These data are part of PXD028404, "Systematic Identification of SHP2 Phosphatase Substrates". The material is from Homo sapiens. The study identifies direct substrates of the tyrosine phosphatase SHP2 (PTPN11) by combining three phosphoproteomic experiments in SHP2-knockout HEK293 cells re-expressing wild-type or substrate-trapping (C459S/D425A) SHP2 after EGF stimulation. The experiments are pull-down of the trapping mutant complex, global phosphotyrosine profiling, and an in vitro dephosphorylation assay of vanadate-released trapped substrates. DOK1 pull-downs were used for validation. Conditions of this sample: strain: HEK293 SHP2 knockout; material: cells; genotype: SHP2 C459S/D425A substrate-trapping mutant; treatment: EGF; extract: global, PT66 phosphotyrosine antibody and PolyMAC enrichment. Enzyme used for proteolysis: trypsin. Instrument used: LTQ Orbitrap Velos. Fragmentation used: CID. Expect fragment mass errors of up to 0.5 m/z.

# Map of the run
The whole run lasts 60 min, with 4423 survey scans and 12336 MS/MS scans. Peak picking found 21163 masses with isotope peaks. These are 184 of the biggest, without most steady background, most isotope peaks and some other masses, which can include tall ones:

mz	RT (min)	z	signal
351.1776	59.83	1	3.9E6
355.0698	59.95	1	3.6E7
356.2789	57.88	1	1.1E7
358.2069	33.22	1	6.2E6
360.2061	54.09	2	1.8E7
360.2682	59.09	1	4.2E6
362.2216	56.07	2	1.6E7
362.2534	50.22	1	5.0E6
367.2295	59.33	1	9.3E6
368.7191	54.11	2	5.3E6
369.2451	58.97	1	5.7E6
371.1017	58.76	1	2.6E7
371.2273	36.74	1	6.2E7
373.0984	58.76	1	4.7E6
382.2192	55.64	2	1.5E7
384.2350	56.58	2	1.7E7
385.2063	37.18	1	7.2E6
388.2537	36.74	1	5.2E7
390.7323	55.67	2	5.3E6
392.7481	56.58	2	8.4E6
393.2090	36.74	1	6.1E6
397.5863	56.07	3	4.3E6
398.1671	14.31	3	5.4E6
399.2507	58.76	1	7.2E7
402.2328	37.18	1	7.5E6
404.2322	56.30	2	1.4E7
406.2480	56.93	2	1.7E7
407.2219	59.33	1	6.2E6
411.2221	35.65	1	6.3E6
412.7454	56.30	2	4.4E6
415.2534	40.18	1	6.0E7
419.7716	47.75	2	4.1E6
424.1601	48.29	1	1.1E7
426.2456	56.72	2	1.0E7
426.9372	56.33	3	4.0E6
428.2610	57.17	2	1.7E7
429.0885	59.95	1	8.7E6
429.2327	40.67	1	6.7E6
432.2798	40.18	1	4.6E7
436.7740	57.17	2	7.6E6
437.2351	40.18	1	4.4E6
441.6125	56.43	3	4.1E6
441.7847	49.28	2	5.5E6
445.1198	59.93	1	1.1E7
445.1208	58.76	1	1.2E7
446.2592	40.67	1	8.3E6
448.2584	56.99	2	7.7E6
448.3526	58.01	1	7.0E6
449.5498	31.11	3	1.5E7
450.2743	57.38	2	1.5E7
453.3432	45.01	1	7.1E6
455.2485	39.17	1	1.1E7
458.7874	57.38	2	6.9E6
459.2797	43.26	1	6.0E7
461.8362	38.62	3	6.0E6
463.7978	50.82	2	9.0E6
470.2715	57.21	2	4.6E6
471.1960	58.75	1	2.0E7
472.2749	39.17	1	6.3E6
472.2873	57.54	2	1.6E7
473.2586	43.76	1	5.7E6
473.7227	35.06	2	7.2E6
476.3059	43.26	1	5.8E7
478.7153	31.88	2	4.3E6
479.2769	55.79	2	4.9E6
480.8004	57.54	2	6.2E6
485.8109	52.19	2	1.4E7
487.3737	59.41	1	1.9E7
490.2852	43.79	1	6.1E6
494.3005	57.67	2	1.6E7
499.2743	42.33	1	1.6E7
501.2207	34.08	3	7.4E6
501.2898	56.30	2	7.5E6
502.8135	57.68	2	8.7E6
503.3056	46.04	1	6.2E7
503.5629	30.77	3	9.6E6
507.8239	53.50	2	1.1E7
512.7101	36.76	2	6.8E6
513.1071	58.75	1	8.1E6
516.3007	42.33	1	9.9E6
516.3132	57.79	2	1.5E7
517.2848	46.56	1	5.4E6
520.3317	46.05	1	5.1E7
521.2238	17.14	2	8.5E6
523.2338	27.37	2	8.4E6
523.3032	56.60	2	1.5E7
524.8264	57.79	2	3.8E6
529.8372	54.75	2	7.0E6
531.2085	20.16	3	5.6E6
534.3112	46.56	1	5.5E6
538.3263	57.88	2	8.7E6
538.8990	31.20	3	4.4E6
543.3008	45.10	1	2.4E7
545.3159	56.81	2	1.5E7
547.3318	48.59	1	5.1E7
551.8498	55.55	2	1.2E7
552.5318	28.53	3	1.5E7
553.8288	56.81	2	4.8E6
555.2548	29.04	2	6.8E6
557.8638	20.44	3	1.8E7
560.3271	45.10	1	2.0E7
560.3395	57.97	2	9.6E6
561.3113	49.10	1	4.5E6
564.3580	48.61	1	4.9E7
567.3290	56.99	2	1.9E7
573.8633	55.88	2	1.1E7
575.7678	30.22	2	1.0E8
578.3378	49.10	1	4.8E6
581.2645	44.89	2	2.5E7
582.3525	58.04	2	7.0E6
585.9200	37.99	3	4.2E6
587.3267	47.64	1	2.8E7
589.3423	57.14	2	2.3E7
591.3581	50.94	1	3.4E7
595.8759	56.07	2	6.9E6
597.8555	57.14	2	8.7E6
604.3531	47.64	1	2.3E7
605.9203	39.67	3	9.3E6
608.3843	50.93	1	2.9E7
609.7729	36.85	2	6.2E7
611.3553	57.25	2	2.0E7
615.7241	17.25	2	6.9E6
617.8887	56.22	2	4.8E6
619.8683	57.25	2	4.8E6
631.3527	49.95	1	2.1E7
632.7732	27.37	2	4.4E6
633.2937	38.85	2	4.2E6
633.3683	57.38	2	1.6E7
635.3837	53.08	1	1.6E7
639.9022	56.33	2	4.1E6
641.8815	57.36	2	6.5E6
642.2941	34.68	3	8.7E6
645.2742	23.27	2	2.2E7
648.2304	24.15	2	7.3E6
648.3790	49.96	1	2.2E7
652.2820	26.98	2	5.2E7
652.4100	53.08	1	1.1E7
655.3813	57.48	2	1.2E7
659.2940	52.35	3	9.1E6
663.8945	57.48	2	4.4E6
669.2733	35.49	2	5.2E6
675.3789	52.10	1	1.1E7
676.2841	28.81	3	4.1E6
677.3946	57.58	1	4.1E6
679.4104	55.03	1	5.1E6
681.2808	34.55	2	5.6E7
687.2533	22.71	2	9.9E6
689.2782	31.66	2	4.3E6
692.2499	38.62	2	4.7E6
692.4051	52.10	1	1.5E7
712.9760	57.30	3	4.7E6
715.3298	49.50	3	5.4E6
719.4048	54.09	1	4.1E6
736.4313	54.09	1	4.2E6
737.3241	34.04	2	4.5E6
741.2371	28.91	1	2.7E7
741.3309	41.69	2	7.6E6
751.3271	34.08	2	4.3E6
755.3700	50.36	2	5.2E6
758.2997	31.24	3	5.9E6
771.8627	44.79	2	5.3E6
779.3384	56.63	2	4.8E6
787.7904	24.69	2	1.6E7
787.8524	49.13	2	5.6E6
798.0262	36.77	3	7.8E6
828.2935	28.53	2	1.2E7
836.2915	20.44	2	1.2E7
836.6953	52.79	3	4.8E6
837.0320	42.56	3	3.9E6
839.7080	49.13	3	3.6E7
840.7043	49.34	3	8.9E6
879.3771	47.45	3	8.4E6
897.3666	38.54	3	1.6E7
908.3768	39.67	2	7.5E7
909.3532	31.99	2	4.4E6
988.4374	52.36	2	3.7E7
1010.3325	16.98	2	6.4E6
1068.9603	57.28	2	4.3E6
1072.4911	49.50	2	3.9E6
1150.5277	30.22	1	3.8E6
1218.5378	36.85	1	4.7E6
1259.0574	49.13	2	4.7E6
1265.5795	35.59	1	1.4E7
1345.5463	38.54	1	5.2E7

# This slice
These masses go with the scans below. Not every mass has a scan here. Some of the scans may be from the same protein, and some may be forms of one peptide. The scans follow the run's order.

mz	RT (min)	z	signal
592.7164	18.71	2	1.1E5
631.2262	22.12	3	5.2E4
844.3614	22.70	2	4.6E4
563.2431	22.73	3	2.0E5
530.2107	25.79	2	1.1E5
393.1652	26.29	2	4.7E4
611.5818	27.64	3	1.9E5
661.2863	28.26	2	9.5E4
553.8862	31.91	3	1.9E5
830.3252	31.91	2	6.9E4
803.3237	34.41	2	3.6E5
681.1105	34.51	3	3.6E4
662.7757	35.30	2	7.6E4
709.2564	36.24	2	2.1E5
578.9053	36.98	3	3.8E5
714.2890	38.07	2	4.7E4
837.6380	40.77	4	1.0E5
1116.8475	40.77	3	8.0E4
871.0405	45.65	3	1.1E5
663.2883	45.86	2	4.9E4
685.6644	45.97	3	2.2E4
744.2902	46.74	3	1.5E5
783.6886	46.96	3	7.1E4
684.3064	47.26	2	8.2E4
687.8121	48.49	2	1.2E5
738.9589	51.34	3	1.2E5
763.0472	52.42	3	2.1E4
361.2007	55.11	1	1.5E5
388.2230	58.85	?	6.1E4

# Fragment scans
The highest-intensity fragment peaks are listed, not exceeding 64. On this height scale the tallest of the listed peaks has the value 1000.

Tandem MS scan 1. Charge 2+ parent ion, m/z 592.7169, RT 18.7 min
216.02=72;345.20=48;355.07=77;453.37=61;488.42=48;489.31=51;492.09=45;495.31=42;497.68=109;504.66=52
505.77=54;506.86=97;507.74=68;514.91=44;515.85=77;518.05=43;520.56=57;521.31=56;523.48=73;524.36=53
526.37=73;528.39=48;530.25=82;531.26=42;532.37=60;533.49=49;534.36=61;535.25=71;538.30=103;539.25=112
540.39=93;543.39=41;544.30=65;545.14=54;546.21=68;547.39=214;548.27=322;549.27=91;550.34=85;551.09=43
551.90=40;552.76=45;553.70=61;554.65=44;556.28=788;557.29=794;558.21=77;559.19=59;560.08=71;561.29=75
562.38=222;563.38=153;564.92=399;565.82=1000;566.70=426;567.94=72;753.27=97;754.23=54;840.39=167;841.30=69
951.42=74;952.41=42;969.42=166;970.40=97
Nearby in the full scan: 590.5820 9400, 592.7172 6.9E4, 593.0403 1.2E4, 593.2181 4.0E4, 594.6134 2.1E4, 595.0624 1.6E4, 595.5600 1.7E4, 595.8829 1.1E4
Labelled peaks: 216.02 = b2 | 345.20 = b3 | 453.37 = y3 | 489.31 = b5 | 753.27 = y5 | 754.23 = y5 isotope | 840.39 = y6 | 841.30 = y6 isotope | 951.42 = y7-H2O | 969.42 = y7 | 970.40 = y7 isotope
Peptide: SQESGY[Phospho]YDR
How sure: tentative
Alternative assignments: SQESGYY[Phospho]DR (speculative)
Same sequence; the site is what is uncertain.

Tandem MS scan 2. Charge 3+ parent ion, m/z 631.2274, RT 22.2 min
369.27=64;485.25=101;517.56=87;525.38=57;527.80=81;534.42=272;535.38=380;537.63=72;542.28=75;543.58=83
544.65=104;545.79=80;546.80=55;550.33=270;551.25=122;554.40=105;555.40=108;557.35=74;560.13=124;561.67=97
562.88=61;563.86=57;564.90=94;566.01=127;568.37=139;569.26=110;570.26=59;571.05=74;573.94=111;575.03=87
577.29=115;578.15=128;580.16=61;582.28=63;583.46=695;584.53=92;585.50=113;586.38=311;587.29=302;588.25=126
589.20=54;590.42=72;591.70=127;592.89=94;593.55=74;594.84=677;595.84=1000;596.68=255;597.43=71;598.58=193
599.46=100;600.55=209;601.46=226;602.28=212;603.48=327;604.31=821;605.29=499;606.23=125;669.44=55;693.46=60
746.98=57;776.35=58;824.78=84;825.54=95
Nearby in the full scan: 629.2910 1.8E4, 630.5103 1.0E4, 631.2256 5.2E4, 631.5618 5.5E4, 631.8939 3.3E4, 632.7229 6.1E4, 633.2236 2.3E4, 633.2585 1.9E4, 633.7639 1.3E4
Labelled peaks: 535.38 = y8^2+ | 577.29 = b5-NH3 | 598.58 = precursor-H3PO4^3+ | 693.46 = b6 | 746.98 = y12^2+
Peptide: RENPPVEDS[Phospho]S[Phospho]DEDDK
How sure: good

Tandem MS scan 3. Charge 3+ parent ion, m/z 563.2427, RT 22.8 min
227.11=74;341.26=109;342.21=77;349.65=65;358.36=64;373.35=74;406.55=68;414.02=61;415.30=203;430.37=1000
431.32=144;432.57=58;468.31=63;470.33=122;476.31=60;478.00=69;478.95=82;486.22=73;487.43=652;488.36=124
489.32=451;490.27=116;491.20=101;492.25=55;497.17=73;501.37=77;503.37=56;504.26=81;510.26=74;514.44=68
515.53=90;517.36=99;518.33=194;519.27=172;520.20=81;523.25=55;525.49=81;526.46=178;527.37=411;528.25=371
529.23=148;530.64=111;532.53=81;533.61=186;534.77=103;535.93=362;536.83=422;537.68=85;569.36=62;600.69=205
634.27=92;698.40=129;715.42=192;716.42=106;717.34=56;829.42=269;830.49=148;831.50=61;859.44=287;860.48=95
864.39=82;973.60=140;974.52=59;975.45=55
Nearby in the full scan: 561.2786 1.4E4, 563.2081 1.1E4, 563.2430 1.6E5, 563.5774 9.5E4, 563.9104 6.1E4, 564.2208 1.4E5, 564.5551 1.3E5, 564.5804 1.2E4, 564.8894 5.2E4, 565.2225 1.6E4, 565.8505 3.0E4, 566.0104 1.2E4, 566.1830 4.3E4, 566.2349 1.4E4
Labelled peaks: 358.36 = b6^2+ | 415.30 = b7^2+ or y4-NH3 | 430.37 = y7^2+ | 487.43 = y8^2+ | 489.32 = b4 | 490.27 = b4 isotope | 501.37 = y5-H2O | 569.36 = b5-NH3 | 698.40 = b6-NH3 | 715.42 = b6 | 716.42 = b6 isotope | 829.42 = b7 | 830.49 = b7 isotope | 859.44 = y7 | 860.48 = y7 isotope | 973.60 = y8 | 974.52 = y8 isotope
Peptide: RGQM[Oxidation]PENPY[Phospho]SEVGK
How sure: good

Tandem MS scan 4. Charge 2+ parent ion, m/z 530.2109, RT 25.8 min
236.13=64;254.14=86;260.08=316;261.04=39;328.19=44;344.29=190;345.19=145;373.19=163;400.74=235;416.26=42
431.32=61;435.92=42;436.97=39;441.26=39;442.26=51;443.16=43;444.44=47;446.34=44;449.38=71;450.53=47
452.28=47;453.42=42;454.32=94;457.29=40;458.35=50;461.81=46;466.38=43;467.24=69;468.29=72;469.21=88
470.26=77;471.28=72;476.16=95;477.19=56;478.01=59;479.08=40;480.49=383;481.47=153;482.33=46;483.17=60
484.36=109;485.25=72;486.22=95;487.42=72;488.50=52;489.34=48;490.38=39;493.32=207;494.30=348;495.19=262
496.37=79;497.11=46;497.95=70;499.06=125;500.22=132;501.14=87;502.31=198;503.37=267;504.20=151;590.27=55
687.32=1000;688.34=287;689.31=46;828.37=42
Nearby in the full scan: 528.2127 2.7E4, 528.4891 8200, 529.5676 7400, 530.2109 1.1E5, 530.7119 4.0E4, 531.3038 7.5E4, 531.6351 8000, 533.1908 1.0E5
Labelled peaks: 260.08 = b3 | 344.29 = y5^2+ | 373.19 = b4 | 400.74 = y6^2+ | 452.28 = b5-H2O | 590.27 = y4 | 687.32 = y5 | 688.34 = y5 isotope | 828.37 = b7
Peptide: SGDLPY[Phospho]DGR
How sure: firm

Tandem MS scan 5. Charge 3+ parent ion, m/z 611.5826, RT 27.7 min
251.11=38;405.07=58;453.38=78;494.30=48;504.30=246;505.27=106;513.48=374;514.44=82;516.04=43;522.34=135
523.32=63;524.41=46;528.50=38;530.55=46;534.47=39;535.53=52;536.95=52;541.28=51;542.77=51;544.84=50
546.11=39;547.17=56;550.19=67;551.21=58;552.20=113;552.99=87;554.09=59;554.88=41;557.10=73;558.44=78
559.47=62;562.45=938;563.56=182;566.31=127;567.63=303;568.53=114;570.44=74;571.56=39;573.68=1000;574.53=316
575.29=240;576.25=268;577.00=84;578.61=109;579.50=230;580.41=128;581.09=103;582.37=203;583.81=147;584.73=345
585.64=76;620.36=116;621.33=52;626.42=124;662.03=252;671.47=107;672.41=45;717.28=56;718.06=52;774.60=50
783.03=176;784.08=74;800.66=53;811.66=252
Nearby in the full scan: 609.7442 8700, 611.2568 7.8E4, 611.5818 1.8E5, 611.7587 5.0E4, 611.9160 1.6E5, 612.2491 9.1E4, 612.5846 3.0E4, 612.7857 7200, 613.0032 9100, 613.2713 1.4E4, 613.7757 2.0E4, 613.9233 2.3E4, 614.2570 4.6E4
Labelled peaks: 251.11 = b3-H2O | 504.30 = b9-H2O^2+ | 513.48 = b9^2+ | 522.34 = y12^3+ | 573.68 = y14^3+ | 626.42 = y9^2+ | 662.03 = y10^2+ | 671.47 = y5 | 672.41 = y5 isotope | 783.03 = y12^2+ | 811.66 = y13^2+
Peptide: NPGNQAAY[Phospho]EHFETM[Oxidation]K
How sure: good

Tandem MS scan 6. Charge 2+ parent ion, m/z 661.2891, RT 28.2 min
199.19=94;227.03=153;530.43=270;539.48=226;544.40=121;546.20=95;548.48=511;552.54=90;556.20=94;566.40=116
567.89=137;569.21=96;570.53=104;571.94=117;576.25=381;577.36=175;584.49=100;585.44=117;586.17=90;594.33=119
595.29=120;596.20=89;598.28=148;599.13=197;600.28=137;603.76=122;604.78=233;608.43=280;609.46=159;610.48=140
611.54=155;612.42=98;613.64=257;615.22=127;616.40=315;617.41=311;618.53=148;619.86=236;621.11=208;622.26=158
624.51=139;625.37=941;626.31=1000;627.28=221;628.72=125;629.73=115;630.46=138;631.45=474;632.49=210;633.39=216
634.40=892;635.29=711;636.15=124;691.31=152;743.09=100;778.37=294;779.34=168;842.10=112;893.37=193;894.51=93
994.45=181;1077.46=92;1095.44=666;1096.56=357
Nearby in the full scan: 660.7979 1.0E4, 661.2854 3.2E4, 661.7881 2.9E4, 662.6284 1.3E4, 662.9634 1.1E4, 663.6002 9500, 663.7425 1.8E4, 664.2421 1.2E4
Labelled peaks: 199.19 = a2 | 544.40 = b5 | 548.48 = y9^2+ | 576.25 = y4 | 577.36 = y4 isotope | 604.78 = y10^2+ | 631.45 = b6 | 632.49 = b6 isotope | 691.31 = y5 | 778.37 = y6 | 779.34 = y6 isotope | 893.37 = y7 | 894.51 = y7 isotope | 994.45 = y8 | 1077.46 = y9-H2O | 1095.44 = y9 | 1096.56 = y9 isotope
Peptide: LITTDSDGTY[Phospho]R
How sure: good

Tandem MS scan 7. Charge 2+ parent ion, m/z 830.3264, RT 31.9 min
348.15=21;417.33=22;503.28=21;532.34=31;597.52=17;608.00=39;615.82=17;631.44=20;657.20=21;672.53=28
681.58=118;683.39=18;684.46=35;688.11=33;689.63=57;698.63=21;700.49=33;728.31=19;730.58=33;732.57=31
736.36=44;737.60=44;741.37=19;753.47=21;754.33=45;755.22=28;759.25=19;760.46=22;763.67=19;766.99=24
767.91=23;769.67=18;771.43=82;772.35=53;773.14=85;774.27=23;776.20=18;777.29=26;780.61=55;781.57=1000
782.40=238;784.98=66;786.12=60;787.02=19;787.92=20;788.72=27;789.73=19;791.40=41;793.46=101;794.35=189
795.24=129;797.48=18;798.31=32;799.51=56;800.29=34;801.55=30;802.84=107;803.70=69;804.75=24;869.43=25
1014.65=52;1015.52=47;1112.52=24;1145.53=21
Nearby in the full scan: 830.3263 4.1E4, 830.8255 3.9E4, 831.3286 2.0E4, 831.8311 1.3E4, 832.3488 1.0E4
Labelled peaks: 348.15 = b3 | 417.33 = y3 | 532.34 = y4 | 681.58 = y11-H3PO4^2+ | 771.43 = y7-H3PO4 | 772.35 = y7-H3PO4 isotope | 773.14 = b6-H2O | 774.27 = b6-H2O isotope | 781.57 = precursor-H3PO4^2+ | 791.40 = b6 | 798.31 = y6 | 869.43 = y7 | 1112.52 = y8 | 1145.53 = b10-H3PO4
Peptide: AEFAEY[Phospho]AS[Phospho]VDRNK
How sure: firm

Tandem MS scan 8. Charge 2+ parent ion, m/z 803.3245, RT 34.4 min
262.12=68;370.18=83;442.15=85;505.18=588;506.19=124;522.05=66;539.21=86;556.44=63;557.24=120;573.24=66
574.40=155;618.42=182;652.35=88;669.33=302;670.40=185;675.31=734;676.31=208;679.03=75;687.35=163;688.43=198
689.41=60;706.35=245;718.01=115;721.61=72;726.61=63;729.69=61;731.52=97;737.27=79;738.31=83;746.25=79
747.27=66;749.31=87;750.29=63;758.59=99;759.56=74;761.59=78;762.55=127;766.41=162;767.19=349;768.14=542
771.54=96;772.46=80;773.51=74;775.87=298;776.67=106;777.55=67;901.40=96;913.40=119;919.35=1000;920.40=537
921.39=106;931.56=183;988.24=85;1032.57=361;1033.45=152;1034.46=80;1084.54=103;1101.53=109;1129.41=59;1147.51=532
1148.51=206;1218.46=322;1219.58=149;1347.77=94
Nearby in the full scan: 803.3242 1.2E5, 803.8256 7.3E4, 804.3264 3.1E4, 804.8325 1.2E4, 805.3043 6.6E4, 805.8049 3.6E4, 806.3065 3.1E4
Labelled peaks: 262.12 = y2 | 370.18 = b4-H2O | 442.15 = b5-NH3 | 505.18 = y3 | 506.19 = y3 isotope | 556.44 = b6-H2O | 557.24 = b6-NH3 | 574.40 = b6 or y9^2+ | 618.42 = y4 | 669.33 = b7-H2O | 675.31 = y5 | 676.31 = y5 isotope | 687.35 = b7 | 718.01 = y12^2+ | 746.25 = y13^2+ | 901.40 = y7-H2O | 913.40 = b9-H2O | 919.35 = y7 | 920.40 = y7 isotope | 931.56 = b9 | 988.24 = b10 | 1032.57 = y8 | 1033.45 = y8 isotope | 1084.54 = b11-NH3 | 1101.53 = b11 | 1129.41 = y9-H2O | 1147.51 = y9 | 1148.51 = y9 isotope | 1218.46 = y10 | 1219.58 = y10 isotope | 1347.77 = y11
Peptide: NGSEADIDEGLY[Phospho]SR
How sure: firm

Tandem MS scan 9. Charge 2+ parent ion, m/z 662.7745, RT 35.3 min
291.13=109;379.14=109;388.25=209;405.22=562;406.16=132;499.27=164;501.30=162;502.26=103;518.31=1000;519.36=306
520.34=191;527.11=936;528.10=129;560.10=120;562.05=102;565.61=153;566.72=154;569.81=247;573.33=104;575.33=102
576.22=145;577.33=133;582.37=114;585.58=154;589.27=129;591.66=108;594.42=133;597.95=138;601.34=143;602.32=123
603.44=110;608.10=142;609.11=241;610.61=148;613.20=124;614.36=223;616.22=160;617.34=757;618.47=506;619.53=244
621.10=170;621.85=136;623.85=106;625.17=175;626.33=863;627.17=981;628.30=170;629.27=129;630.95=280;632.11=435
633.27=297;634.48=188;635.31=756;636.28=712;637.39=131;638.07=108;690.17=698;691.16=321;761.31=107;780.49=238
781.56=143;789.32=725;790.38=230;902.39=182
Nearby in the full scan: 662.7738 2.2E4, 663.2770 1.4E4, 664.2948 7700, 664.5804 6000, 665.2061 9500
Labelled peaks: 291.13 = y3 | 405.22 = y4 | 406.16 = y4 isotope | 518.31 = y5 | 519.36 = y5 isotope | 527.11 = b4-H2O | 528.10 = b4-H2O isotope | 617.34 = y6 | 690.17 = b5-H2O | 691.16 = b5-H2O isotope | 780.49 = y7 | 781.56 = y7 isotope | 789.32 = b6-H2O | 790.38 = b6-H2O isotope | 902.39 = b7-H2O
Peptide: EGDY[Phospho]YVLNGSK
How sure: firm

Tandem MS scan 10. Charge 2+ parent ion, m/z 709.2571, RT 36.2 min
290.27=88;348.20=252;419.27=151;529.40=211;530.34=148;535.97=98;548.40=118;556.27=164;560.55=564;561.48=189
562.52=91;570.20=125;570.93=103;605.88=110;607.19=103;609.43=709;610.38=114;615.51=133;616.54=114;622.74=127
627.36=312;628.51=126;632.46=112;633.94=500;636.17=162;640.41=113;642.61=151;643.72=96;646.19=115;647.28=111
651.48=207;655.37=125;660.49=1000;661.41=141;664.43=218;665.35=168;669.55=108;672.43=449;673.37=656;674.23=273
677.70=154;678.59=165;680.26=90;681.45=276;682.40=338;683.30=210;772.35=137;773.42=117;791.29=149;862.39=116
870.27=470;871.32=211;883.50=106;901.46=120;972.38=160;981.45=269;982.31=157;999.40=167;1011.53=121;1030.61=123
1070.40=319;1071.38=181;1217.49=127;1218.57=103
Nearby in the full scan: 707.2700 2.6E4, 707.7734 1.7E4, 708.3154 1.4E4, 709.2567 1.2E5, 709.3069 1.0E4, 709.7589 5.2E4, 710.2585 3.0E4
Against scan 7, this peptide measures about 242.14 Da lighter. Recurring here: scan 7's b3 and b6. Shifted by that mass: scan 7's y4 to 290.27 (y2 here), y6 to 556.27 (y4 here), y7 to 627.36 (y5 here), y8 to 870.27 (y6 here).
Labelled peaks: 290.27 = y2 | 348.20 = b3 | 419.27 = b4 | 529.40 = y5-H3PO4 | 535.97 = y8^2+ | 548.40 = b5 | 556.27 = y4 | 560.55 = y9-H3PO4^2+ | 609.43 = y9^2+ | 627.36 = y5 | 628.51 = y5 isotope | 660.49 = precursor-H3PO4^2+ | 772.35 = y6-H3PO4 | 791.29 = b6 | 862.39 = b7 | 870.27 = y6 | 871.32 = y6 isotope | 901.46 = y7-H3PO4 | 972.38 = y8-H3PO4 | 999.40 = y7 | 1070.40 = y8 | 1071.38 = y8 isotope | 1217.49 = y9 | 1218.57 = y9 isotope
Peptide: AEFAEY[Phospho]AS[Phospho]VDR
How sure: firm

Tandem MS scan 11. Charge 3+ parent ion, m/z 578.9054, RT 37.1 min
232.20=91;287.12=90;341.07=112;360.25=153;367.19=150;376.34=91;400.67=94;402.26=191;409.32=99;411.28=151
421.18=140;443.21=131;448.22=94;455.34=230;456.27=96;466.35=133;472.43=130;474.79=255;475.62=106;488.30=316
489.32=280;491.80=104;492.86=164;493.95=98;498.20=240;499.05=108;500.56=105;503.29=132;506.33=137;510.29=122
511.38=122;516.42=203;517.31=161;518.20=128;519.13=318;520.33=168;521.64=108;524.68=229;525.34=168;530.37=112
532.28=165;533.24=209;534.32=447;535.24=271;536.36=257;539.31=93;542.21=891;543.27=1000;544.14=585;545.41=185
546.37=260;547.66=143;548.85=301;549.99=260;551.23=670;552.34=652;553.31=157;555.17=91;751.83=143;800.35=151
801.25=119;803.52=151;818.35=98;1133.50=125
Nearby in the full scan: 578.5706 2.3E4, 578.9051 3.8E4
Labelled peaks: 232.20 = y2 | 341.07 = b3-H2O | 360.25 = y3 | 402.26 = y7^2+ | 466.35 = b7^2+ | 488.30 = y4 | 751.83 = b12^2+ | 818.35 = b6 | 1133.50 = b9
Peptide: ENDY[Phospho]ESISDLQQGR at M+1
How sure: good

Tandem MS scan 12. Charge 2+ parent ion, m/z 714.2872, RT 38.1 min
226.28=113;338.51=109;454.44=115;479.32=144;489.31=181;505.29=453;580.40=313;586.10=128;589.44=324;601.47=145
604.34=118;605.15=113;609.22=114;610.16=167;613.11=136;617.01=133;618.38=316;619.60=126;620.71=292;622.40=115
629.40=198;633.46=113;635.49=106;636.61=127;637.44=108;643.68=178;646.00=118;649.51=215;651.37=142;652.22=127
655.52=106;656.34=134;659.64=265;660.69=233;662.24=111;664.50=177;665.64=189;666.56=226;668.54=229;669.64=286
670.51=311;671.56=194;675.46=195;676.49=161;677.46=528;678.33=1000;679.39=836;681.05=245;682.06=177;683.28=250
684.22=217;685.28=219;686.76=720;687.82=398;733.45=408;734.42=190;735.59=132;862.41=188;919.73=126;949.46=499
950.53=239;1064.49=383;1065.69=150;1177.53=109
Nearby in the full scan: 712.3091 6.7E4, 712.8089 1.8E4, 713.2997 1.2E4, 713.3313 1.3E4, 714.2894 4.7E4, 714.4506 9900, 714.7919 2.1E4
Labelled peaks: 479.32 = b4 | 505.29 = y3 | 589.44 = y9^2+ | 618.38 = y4 | 677.46 = b6-H2O | 733.45 = y5 | 734.42 = y5 isotope | 862.41 = y6 | 949.46 = y7 | 950.53 = y7 isotope | 1064.49 = y8 | 1177.53 = y9
Peptide: YSLDSEDLY[Phospho]SR
How sure: good
Alternative assignments: YSLDSEDLYS[Phospho]R (speculative)
Same sequence; the site is what is uncertain.

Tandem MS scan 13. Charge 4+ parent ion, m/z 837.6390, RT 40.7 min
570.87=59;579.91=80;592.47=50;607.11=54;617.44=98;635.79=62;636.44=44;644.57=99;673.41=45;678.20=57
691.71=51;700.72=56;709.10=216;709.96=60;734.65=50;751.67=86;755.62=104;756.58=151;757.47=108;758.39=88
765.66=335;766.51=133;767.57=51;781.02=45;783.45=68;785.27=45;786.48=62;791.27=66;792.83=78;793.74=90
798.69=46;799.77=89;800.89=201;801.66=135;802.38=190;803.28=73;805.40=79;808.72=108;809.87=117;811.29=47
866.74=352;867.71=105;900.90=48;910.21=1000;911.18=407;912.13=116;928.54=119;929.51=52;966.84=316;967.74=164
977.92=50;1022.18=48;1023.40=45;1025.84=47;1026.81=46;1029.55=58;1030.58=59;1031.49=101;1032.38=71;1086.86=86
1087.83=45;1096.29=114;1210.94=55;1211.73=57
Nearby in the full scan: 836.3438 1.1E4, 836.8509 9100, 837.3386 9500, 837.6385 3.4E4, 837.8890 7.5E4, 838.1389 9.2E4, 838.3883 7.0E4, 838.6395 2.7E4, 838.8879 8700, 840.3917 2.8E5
Labelled peaks: 579.91 = b10^2+ | 617.44 = b5 | 644.57 = b11^2+ | 709.10 = b12^2+ | 755.62 = y7 | 765.66 = b13^2+ | 866.74 = y15^2+ | 910.21 = y16^2+ | 928.54 = b8 | 929.51 = b8 isotope | 966.84 = y17^2+ | 1029.55 = b9 | 1086.86 = y19-H2O^2+
Peptide: SREEDPTLTEEEISAM[Oxidation]Y[Phospho]SSVNKPGQLVNK
How sure: good

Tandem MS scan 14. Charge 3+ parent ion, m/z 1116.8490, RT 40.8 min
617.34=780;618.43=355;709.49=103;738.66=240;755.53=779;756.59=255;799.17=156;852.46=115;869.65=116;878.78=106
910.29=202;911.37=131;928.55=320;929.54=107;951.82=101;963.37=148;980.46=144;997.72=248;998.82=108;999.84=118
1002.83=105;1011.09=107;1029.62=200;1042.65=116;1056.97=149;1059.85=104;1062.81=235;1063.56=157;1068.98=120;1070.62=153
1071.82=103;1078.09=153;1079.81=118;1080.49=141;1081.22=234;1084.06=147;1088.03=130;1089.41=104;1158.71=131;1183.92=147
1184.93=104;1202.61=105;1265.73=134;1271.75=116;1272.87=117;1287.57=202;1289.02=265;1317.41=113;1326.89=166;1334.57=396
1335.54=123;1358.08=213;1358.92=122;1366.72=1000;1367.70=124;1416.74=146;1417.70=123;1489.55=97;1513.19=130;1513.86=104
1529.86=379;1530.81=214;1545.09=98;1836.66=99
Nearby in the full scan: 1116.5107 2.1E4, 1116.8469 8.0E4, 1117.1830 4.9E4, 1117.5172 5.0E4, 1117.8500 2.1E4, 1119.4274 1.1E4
Labelled peaks: 617.34 = b5 | 618.43 = b5 isotope | 755.53 = y7 | 756.59 = y7 isotope | 928.55 = b8 | 929.54 = b8 isotope | 1029.62 = b9 | 1158.71 = b10 | 1271.75 = y12 | 1272.87 = y12 isotope | 1287.57 = b11 | 1366.72 = y24^2+ | 1416.74 = b12 | 1417.70 = b12 isotope | 1529.86 = b13 | 1530.81 = b13 isotope
Peptide: SREEDPTLTEEEIS[Phospho]AM[Oxidation]YSSVN[Deamidated]KPGQLVNK
How sure: speculative
Alternative assignments: SREEDPTLTEEEISAM[Oxidation]Y[Phospho]SSVNKPGQLVNK at M+1 (speculative); SREEDPTLTEEEIS[Phospho]AM[Oxidation]YSSVNKPGQLVN[Deamidated]K (speculative); SREEDPTLTEEEIS[Phospho]AM[Oxidation]YSSVNKPGQ[Deamidated]LVNK (speculative)

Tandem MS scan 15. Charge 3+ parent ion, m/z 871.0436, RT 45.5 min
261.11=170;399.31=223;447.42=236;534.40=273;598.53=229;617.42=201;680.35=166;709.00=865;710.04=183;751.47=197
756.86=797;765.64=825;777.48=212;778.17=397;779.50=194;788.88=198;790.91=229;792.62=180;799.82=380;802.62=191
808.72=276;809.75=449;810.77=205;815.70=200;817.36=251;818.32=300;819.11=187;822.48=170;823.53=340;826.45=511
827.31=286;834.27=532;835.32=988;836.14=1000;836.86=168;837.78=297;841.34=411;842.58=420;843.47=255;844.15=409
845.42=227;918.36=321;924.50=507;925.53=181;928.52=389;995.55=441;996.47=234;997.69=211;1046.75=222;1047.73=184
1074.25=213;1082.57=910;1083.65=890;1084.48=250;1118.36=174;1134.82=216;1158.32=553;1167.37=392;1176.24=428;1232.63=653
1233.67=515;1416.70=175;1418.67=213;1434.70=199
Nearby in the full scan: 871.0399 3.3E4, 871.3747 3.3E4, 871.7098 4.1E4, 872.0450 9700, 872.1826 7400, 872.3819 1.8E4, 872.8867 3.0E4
Relative to scan 13, the neutral mass is about 736.42 Da lighter. Shared peaks include scan 13's b5, b8, b12^2+ and b13^2+. Shifted by that mass, divided by the ion's charge: that scan's y17^2+ to 598.53 (y10^2+ here).
Labelled peaks: 447.42 = y4 | 534.40 = y5 | 598.53 = y10^2+ | 617.42 = b5 | 709.00 = b12^2+ | 765.64 = b13^2+ | 777.48 = y6 | 842.58 = y14^2+ | 918.36 = b16^2+ | 924.50 = y7 | 925.53 = y7 isotope | 928.52 = b8 | 995.55 = y8 | 996.47 = y8 isotope | 1046.75 = y18-H2O^2+ | 1074.25 = b18-H2O^2+ | 1082.57 = y9 | 1176.24 = b20^2+ | 1416.70 = b12
Peptide: SREEDPTLTEEEISAM[Oxidation]Y[Phospho]SSVNK
How sure: good

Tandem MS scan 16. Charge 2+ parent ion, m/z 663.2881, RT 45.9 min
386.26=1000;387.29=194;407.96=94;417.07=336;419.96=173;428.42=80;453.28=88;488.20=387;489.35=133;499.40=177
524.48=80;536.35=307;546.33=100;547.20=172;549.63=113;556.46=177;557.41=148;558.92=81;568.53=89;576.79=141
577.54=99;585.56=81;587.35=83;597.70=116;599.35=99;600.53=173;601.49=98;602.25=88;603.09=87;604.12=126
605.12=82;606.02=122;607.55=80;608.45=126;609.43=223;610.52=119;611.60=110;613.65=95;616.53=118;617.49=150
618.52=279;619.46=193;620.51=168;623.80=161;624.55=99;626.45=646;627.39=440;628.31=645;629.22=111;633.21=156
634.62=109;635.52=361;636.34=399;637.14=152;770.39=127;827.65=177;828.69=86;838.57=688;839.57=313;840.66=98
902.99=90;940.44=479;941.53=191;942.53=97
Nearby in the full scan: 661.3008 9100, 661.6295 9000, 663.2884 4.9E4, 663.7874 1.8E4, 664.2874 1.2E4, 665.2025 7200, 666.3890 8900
Labelled peaks: 386.26 = y4 | 387.29 = y4 isotope | 417.07 = b2 | 419.96 = y10^2+ | 488.20 = b3 | 489.35 = b3 isotope | 499.40 = y5 | 556.46 = y6 | 627.39 = y7 | 770.39 = b7 | 838.57 = y10 | 839.57 = y10 isotope | 940.44 = b9 | 941.53 = b9 isotope
Peptide: [Acetyl]-MY[Phospho]APGGAGLPGGR
How sure: firm

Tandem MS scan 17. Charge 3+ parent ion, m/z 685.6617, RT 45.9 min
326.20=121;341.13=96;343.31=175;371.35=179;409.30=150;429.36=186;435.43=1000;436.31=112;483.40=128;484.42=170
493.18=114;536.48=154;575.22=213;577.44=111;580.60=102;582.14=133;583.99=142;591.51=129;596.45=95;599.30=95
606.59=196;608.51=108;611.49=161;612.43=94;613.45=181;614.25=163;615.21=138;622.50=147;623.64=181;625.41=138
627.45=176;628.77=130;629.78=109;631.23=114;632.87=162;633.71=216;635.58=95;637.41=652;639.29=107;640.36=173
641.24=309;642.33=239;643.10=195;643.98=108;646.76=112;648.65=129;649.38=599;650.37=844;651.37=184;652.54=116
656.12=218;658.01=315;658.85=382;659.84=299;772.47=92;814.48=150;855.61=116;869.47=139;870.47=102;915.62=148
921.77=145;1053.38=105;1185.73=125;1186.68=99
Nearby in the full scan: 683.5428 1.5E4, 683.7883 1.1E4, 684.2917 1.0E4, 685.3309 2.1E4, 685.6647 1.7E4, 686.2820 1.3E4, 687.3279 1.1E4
Labelled peaks: 326.20 = y3-NH3 | 341.13 = b3 | 343.31 = y3 | 435.43 = y7^2+ | 483.40 = b5 or b9-H2O^2+ | 536.48 = y9^2+ | 611.49 = b6 | 772.47 = y6 | 855.61 = b8 | 869.47 = y7 | 921.77 = y16^2+ | 1185.73 = b11 | 1186.68 = b11 isotope
Peptide: LVQAAQMLQSDPY[Phospho]SVPAR at M+1
How sure: tentative
Alternative assignments: LVQAAQMLQ[Deamidated]SDPY[Phospho]SVPAR (speculative)
The extra dalton could be deamidation or an isotope peak.

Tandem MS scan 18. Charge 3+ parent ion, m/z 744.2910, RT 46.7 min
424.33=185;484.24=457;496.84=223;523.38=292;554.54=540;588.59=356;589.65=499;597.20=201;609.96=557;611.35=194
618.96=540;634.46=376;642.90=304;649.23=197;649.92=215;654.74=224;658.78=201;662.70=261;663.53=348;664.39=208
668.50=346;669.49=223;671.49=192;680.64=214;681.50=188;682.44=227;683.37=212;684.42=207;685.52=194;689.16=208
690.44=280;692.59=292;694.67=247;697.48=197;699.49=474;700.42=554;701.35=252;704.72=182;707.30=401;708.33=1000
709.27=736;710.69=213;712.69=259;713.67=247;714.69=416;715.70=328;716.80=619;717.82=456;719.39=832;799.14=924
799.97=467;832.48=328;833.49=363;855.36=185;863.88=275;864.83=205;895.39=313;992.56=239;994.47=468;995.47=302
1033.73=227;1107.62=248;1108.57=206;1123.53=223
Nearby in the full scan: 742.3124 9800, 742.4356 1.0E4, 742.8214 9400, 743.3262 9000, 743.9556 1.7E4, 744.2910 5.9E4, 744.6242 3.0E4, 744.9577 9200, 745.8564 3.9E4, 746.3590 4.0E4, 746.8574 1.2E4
Labelled peaks: 634.46 = b6 | 700.42 = b12^2+ | 719.39 = y5 | 832.48 = y6 | 863.88 = y13^2+ | 895.39 = b8 | 994.47 = b9 | 995.47 = b9 isotope | 1123.53 = b10
Peptide: DSSSQENM[+15.9949]VEDC[+58.0055]LY[+79.9663]ETVK
How sure: fair
Alternative assignments: DSSSQENM[+15.9949]VEDC[+58.0055]LYET[+79.9663]VK (speculative)
Same sequence; the site is what is uncertain.

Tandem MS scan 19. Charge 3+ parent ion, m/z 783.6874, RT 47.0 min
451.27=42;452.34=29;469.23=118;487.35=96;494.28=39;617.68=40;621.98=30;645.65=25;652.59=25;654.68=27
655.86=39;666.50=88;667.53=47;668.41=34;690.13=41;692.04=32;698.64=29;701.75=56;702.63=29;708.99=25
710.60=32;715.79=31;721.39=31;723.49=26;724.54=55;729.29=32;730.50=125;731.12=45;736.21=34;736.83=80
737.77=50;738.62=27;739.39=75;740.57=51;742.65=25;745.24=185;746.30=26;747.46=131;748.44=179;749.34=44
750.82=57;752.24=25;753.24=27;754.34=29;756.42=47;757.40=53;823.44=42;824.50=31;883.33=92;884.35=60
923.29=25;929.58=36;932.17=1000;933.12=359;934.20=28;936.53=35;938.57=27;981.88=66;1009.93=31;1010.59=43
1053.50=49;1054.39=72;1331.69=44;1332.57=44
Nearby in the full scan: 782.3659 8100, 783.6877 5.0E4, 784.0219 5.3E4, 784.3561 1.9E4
Labelled peaks: 469.23 = b6-H2O | 487.35 = b6 | 666.50 = y11^2+ | 701.75 = y12^2+ | 730.50 = y20-H2O^3+ | 736.83 = y20^3+ | 883.33 = y15^2+ | 932.17 = y16^2+
Peptide: AATSGVPSIYAPSTY[Phospho]AHLS[Phospho]PAK
How sure: speculative
Alternative assignments: AATSGVPSIYAPS[Phospho]TYAHLS[Phospho]PAK (speculative); AATSGVPSIYAPS[Phospho]TY[Phospho]AHLSPAK (speculative); AATSGVPSIYAPST[Phospho]YAHLS[Phospho]PAK (speculative)
Same sequence; the site is what is uncertain.

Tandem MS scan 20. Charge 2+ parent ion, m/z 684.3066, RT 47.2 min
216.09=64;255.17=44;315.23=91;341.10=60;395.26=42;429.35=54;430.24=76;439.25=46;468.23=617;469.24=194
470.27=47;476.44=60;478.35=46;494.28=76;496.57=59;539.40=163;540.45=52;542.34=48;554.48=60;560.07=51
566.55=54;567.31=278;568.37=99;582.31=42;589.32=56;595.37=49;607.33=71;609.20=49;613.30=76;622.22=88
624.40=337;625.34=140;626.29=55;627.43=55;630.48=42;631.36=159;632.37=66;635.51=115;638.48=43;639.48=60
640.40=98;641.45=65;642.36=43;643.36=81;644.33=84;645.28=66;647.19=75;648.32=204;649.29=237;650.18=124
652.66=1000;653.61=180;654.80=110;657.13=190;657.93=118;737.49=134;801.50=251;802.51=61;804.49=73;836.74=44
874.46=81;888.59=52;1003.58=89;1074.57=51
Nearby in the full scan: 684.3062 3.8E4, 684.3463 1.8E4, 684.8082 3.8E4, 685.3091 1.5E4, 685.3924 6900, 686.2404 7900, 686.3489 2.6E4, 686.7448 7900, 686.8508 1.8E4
Labelled peaks: 468.23 = b3 | 469.24 = b3 isotope | 494.28 = y4 | 567.31 = b4 | 568.37 = b4 isotope | 613.30 = y5-H2O | 631.36 = y5 | 632.37 = y5 isotope | 737.49 = b6 | 801.50 = y7 | 802.51 = y7 isotope | 874.46 = b7 | 1003.58 = b8 | 1074.57 = b9
Peptide: [Gln->pyro-Glu]-QLY[Phospho]VLGHEAM[Oxidation]K
How sure: firm

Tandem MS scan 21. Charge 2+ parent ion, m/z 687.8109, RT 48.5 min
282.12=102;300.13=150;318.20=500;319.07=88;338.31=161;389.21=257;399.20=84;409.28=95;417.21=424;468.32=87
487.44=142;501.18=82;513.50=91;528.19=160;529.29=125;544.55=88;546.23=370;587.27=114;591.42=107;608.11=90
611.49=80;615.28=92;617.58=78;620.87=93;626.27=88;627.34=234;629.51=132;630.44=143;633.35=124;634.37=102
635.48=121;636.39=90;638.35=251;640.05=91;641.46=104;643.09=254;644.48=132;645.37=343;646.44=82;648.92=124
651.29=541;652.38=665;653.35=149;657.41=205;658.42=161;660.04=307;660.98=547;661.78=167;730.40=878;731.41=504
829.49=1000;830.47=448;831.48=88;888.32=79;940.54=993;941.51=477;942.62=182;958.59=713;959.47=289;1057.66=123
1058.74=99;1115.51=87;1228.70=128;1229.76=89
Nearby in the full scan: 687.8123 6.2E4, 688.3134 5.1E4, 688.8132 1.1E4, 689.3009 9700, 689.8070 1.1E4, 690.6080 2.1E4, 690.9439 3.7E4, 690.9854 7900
Labelled peaks: 300.13 = b3-H2O | 318.20 = b3 | 389.21 = a4 | 399.20 = b4-H2O | 417.21 = b4 | 487.44 = y4 | 528.19 = b5-H2O | 546.23 = b5 | 627.34 = b6-H2O | 630.44 = y10^2+ | 645.37 = b6 | 646.44 = b6 isotope | 730.40 = y5 | 731.41 = y5 isotope | 829.49 = y6 | 830.47 = y6 isotope | 888.32 = b7 | 958.59 = y7 | 959.47 = y7 isotope | 1057.66 = y8 | 1058.74 = y8 isotope | 1115.51 = b9 | 1228.70 = b10 | 1229.76 = b10 isotope
Peptide: DSDVEVY[Phospho]NIIK
How sure: firm

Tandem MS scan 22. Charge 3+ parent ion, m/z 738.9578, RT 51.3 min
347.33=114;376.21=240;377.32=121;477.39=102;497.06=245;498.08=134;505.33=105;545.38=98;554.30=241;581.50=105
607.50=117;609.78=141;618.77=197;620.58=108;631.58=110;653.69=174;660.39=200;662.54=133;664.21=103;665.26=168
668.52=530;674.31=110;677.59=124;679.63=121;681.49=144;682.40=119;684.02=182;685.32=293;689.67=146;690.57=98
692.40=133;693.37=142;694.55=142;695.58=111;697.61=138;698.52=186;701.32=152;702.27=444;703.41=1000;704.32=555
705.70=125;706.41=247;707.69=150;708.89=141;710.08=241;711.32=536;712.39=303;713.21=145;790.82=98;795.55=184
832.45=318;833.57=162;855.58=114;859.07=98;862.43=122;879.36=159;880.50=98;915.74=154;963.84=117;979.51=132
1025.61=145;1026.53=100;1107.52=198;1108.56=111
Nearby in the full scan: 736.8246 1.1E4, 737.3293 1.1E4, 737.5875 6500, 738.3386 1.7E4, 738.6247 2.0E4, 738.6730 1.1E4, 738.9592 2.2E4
Labelled peaks: 347.33 = y3 | 505.33 = b5 | 554.30 = b10^2+ | 668.52 = y10^2+ | 692.40 = b12^2+ | 701.32 = y5-H2O | 702.27 = y5-NH3 | 832.45 = y6 | 833.57 = y6 isotope | 879.36 = b8 | 880.50 = b8 isotope | 1107.52 = b10
Peptide: DSSSQENMVEDC[+58.0055]LY[+79.9663]ETVK
How sure: good
Alternative assignments: DSSSQENMVEDC[+58.0055]LYET[+79.9663]VK (speculative)
Same sequence; the site is what is uncertain.

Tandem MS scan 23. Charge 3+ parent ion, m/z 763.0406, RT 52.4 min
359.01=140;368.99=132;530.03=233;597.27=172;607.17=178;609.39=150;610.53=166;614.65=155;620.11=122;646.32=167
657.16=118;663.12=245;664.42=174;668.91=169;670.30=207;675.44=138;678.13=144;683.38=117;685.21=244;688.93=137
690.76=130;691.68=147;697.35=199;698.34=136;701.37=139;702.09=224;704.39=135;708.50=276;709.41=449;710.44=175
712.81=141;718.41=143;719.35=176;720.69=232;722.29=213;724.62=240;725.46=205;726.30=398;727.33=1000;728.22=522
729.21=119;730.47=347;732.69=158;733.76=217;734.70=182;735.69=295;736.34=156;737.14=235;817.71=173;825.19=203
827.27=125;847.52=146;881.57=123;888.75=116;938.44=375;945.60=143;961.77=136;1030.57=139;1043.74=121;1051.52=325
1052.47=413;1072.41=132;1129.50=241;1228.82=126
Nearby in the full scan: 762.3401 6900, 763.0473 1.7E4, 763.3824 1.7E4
Labelled peaks: -
Peptide: unknown

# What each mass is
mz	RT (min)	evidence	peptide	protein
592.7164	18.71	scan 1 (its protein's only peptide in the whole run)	SQESGY[Phospho]YDR (site uncertain)	MATR3 (rests on one peptide)
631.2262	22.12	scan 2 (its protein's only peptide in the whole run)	RENPPVEDS[Phospho]S[Phospho]DEDDK	STT3B (rests on one peptide)
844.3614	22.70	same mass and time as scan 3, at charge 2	RGQM[Oxidation]PENPY[Phospho]SEVGK	SHANK2
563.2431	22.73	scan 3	RGQM[Oxidation]PENPY[Phospho]SEVGK	SHANK2
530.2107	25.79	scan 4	SGDLPY[Phospho]DGR	LSR
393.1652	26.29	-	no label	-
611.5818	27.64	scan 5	NPGNQAAY[Phospho]EHFETM[Oxidation]K	VCL
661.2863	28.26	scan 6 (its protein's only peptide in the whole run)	LITTDSDGTY[Phospho]R	KIAA1549 (rests on one peptide)
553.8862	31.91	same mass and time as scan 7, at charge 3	AEFAEY[Phospho]AS[Phospho]VDRNK	PAG1
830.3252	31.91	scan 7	AEFAEY[Phospho]AS[Phospho]VDRNK	PAG1
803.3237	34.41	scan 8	NGSEADIDEGLY[Phospho]SR	UBA1
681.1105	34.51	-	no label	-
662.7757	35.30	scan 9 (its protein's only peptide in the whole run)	EGDY[Phospho]YVLNGSK	ACADSB (rests on one peptide)
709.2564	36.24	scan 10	AEFAEY[Phospho]AS[Phospho]VDR	PAG1
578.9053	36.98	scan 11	ENDY[Phospho]ESISDLQQGR at M+1	PAG1
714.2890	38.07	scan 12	YSLDSEDLY[Phospho]SR (site uncertain)	SHANK2
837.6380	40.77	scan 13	SREEDPTLTEEEISAM[Oxidation]Y[Phospho]SSVNKPGQLVNK	PAG1
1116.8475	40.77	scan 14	SREEDPTLTEEEIS[Phospho]AM[Oxidation]YSSVN[Deamidated]KPGQLVNK (only a guess)	PAG1, if the peptide is right
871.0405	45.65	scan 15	SREEDPTLTEEEISAM[Oxidation]Y[Phospho]SSVNK	PAG1
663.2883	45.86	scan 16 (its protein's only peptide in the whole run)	[Acetyl]-MY[Phospho]APGGAGLPGGR	TMEM127 (rests on one peptide)
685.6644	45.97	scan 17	LVQAAQMLQSDPY[Phospho]SVPAR at M+1 (only a guess)	VCL, if the peptide is right
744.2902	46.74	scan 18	DSSSQENM[+15.9949]VEDC[+58.0055]LY[+79.9663]ETVK (site uncertain)	PAG1
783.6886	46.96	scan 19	AATSGVPSIYAPSTY[Phospho]AHLS[Phospho]PAK (only a guess)	LSR, if the peptide is right
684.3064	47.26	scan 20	[Gln->pyro-Glu]-QLY[Phospho]VLGHEAM[Oxidation]K	UBA1
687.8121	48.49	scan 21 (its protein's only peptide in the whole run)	DSDVEVY[Phospho]NIIK	SHMT1 (rests on one peptide)
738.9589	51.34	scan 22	DSSSQENMVEDC[+58.0055]LY[+79.9663]ETVK (site uncertain)	PAG1
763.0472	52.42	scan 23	no label	-
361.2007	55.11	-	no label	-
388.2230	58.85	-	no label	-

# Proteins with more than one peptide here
- Scans 3 and 12: 2 peptides of SH3 and multiple ankyrin repeat domains protein 2 (SHANK2, Q9UPX8). These scans cover residues 959-969 and 981-994 of its 1849 residues.
- Scans 7, 10, 11, 13, 15, 18 and 22: 6 peptides of Phosphoprotein associated with glycosphingolipid-enriched microdomains 1 (PAG1, Q9NWQ8). These scans cover residues 168-185, 222-234, 301-329 and 414-427 of its 432 residues. Scan 14 may belong here too.
- Scans 8 and 20: 2 peptides of Ubiquitin-like modifier-activating enzyme 1 (UBA1, P22314). These scans cover residues 44-68 of its 1058 residues.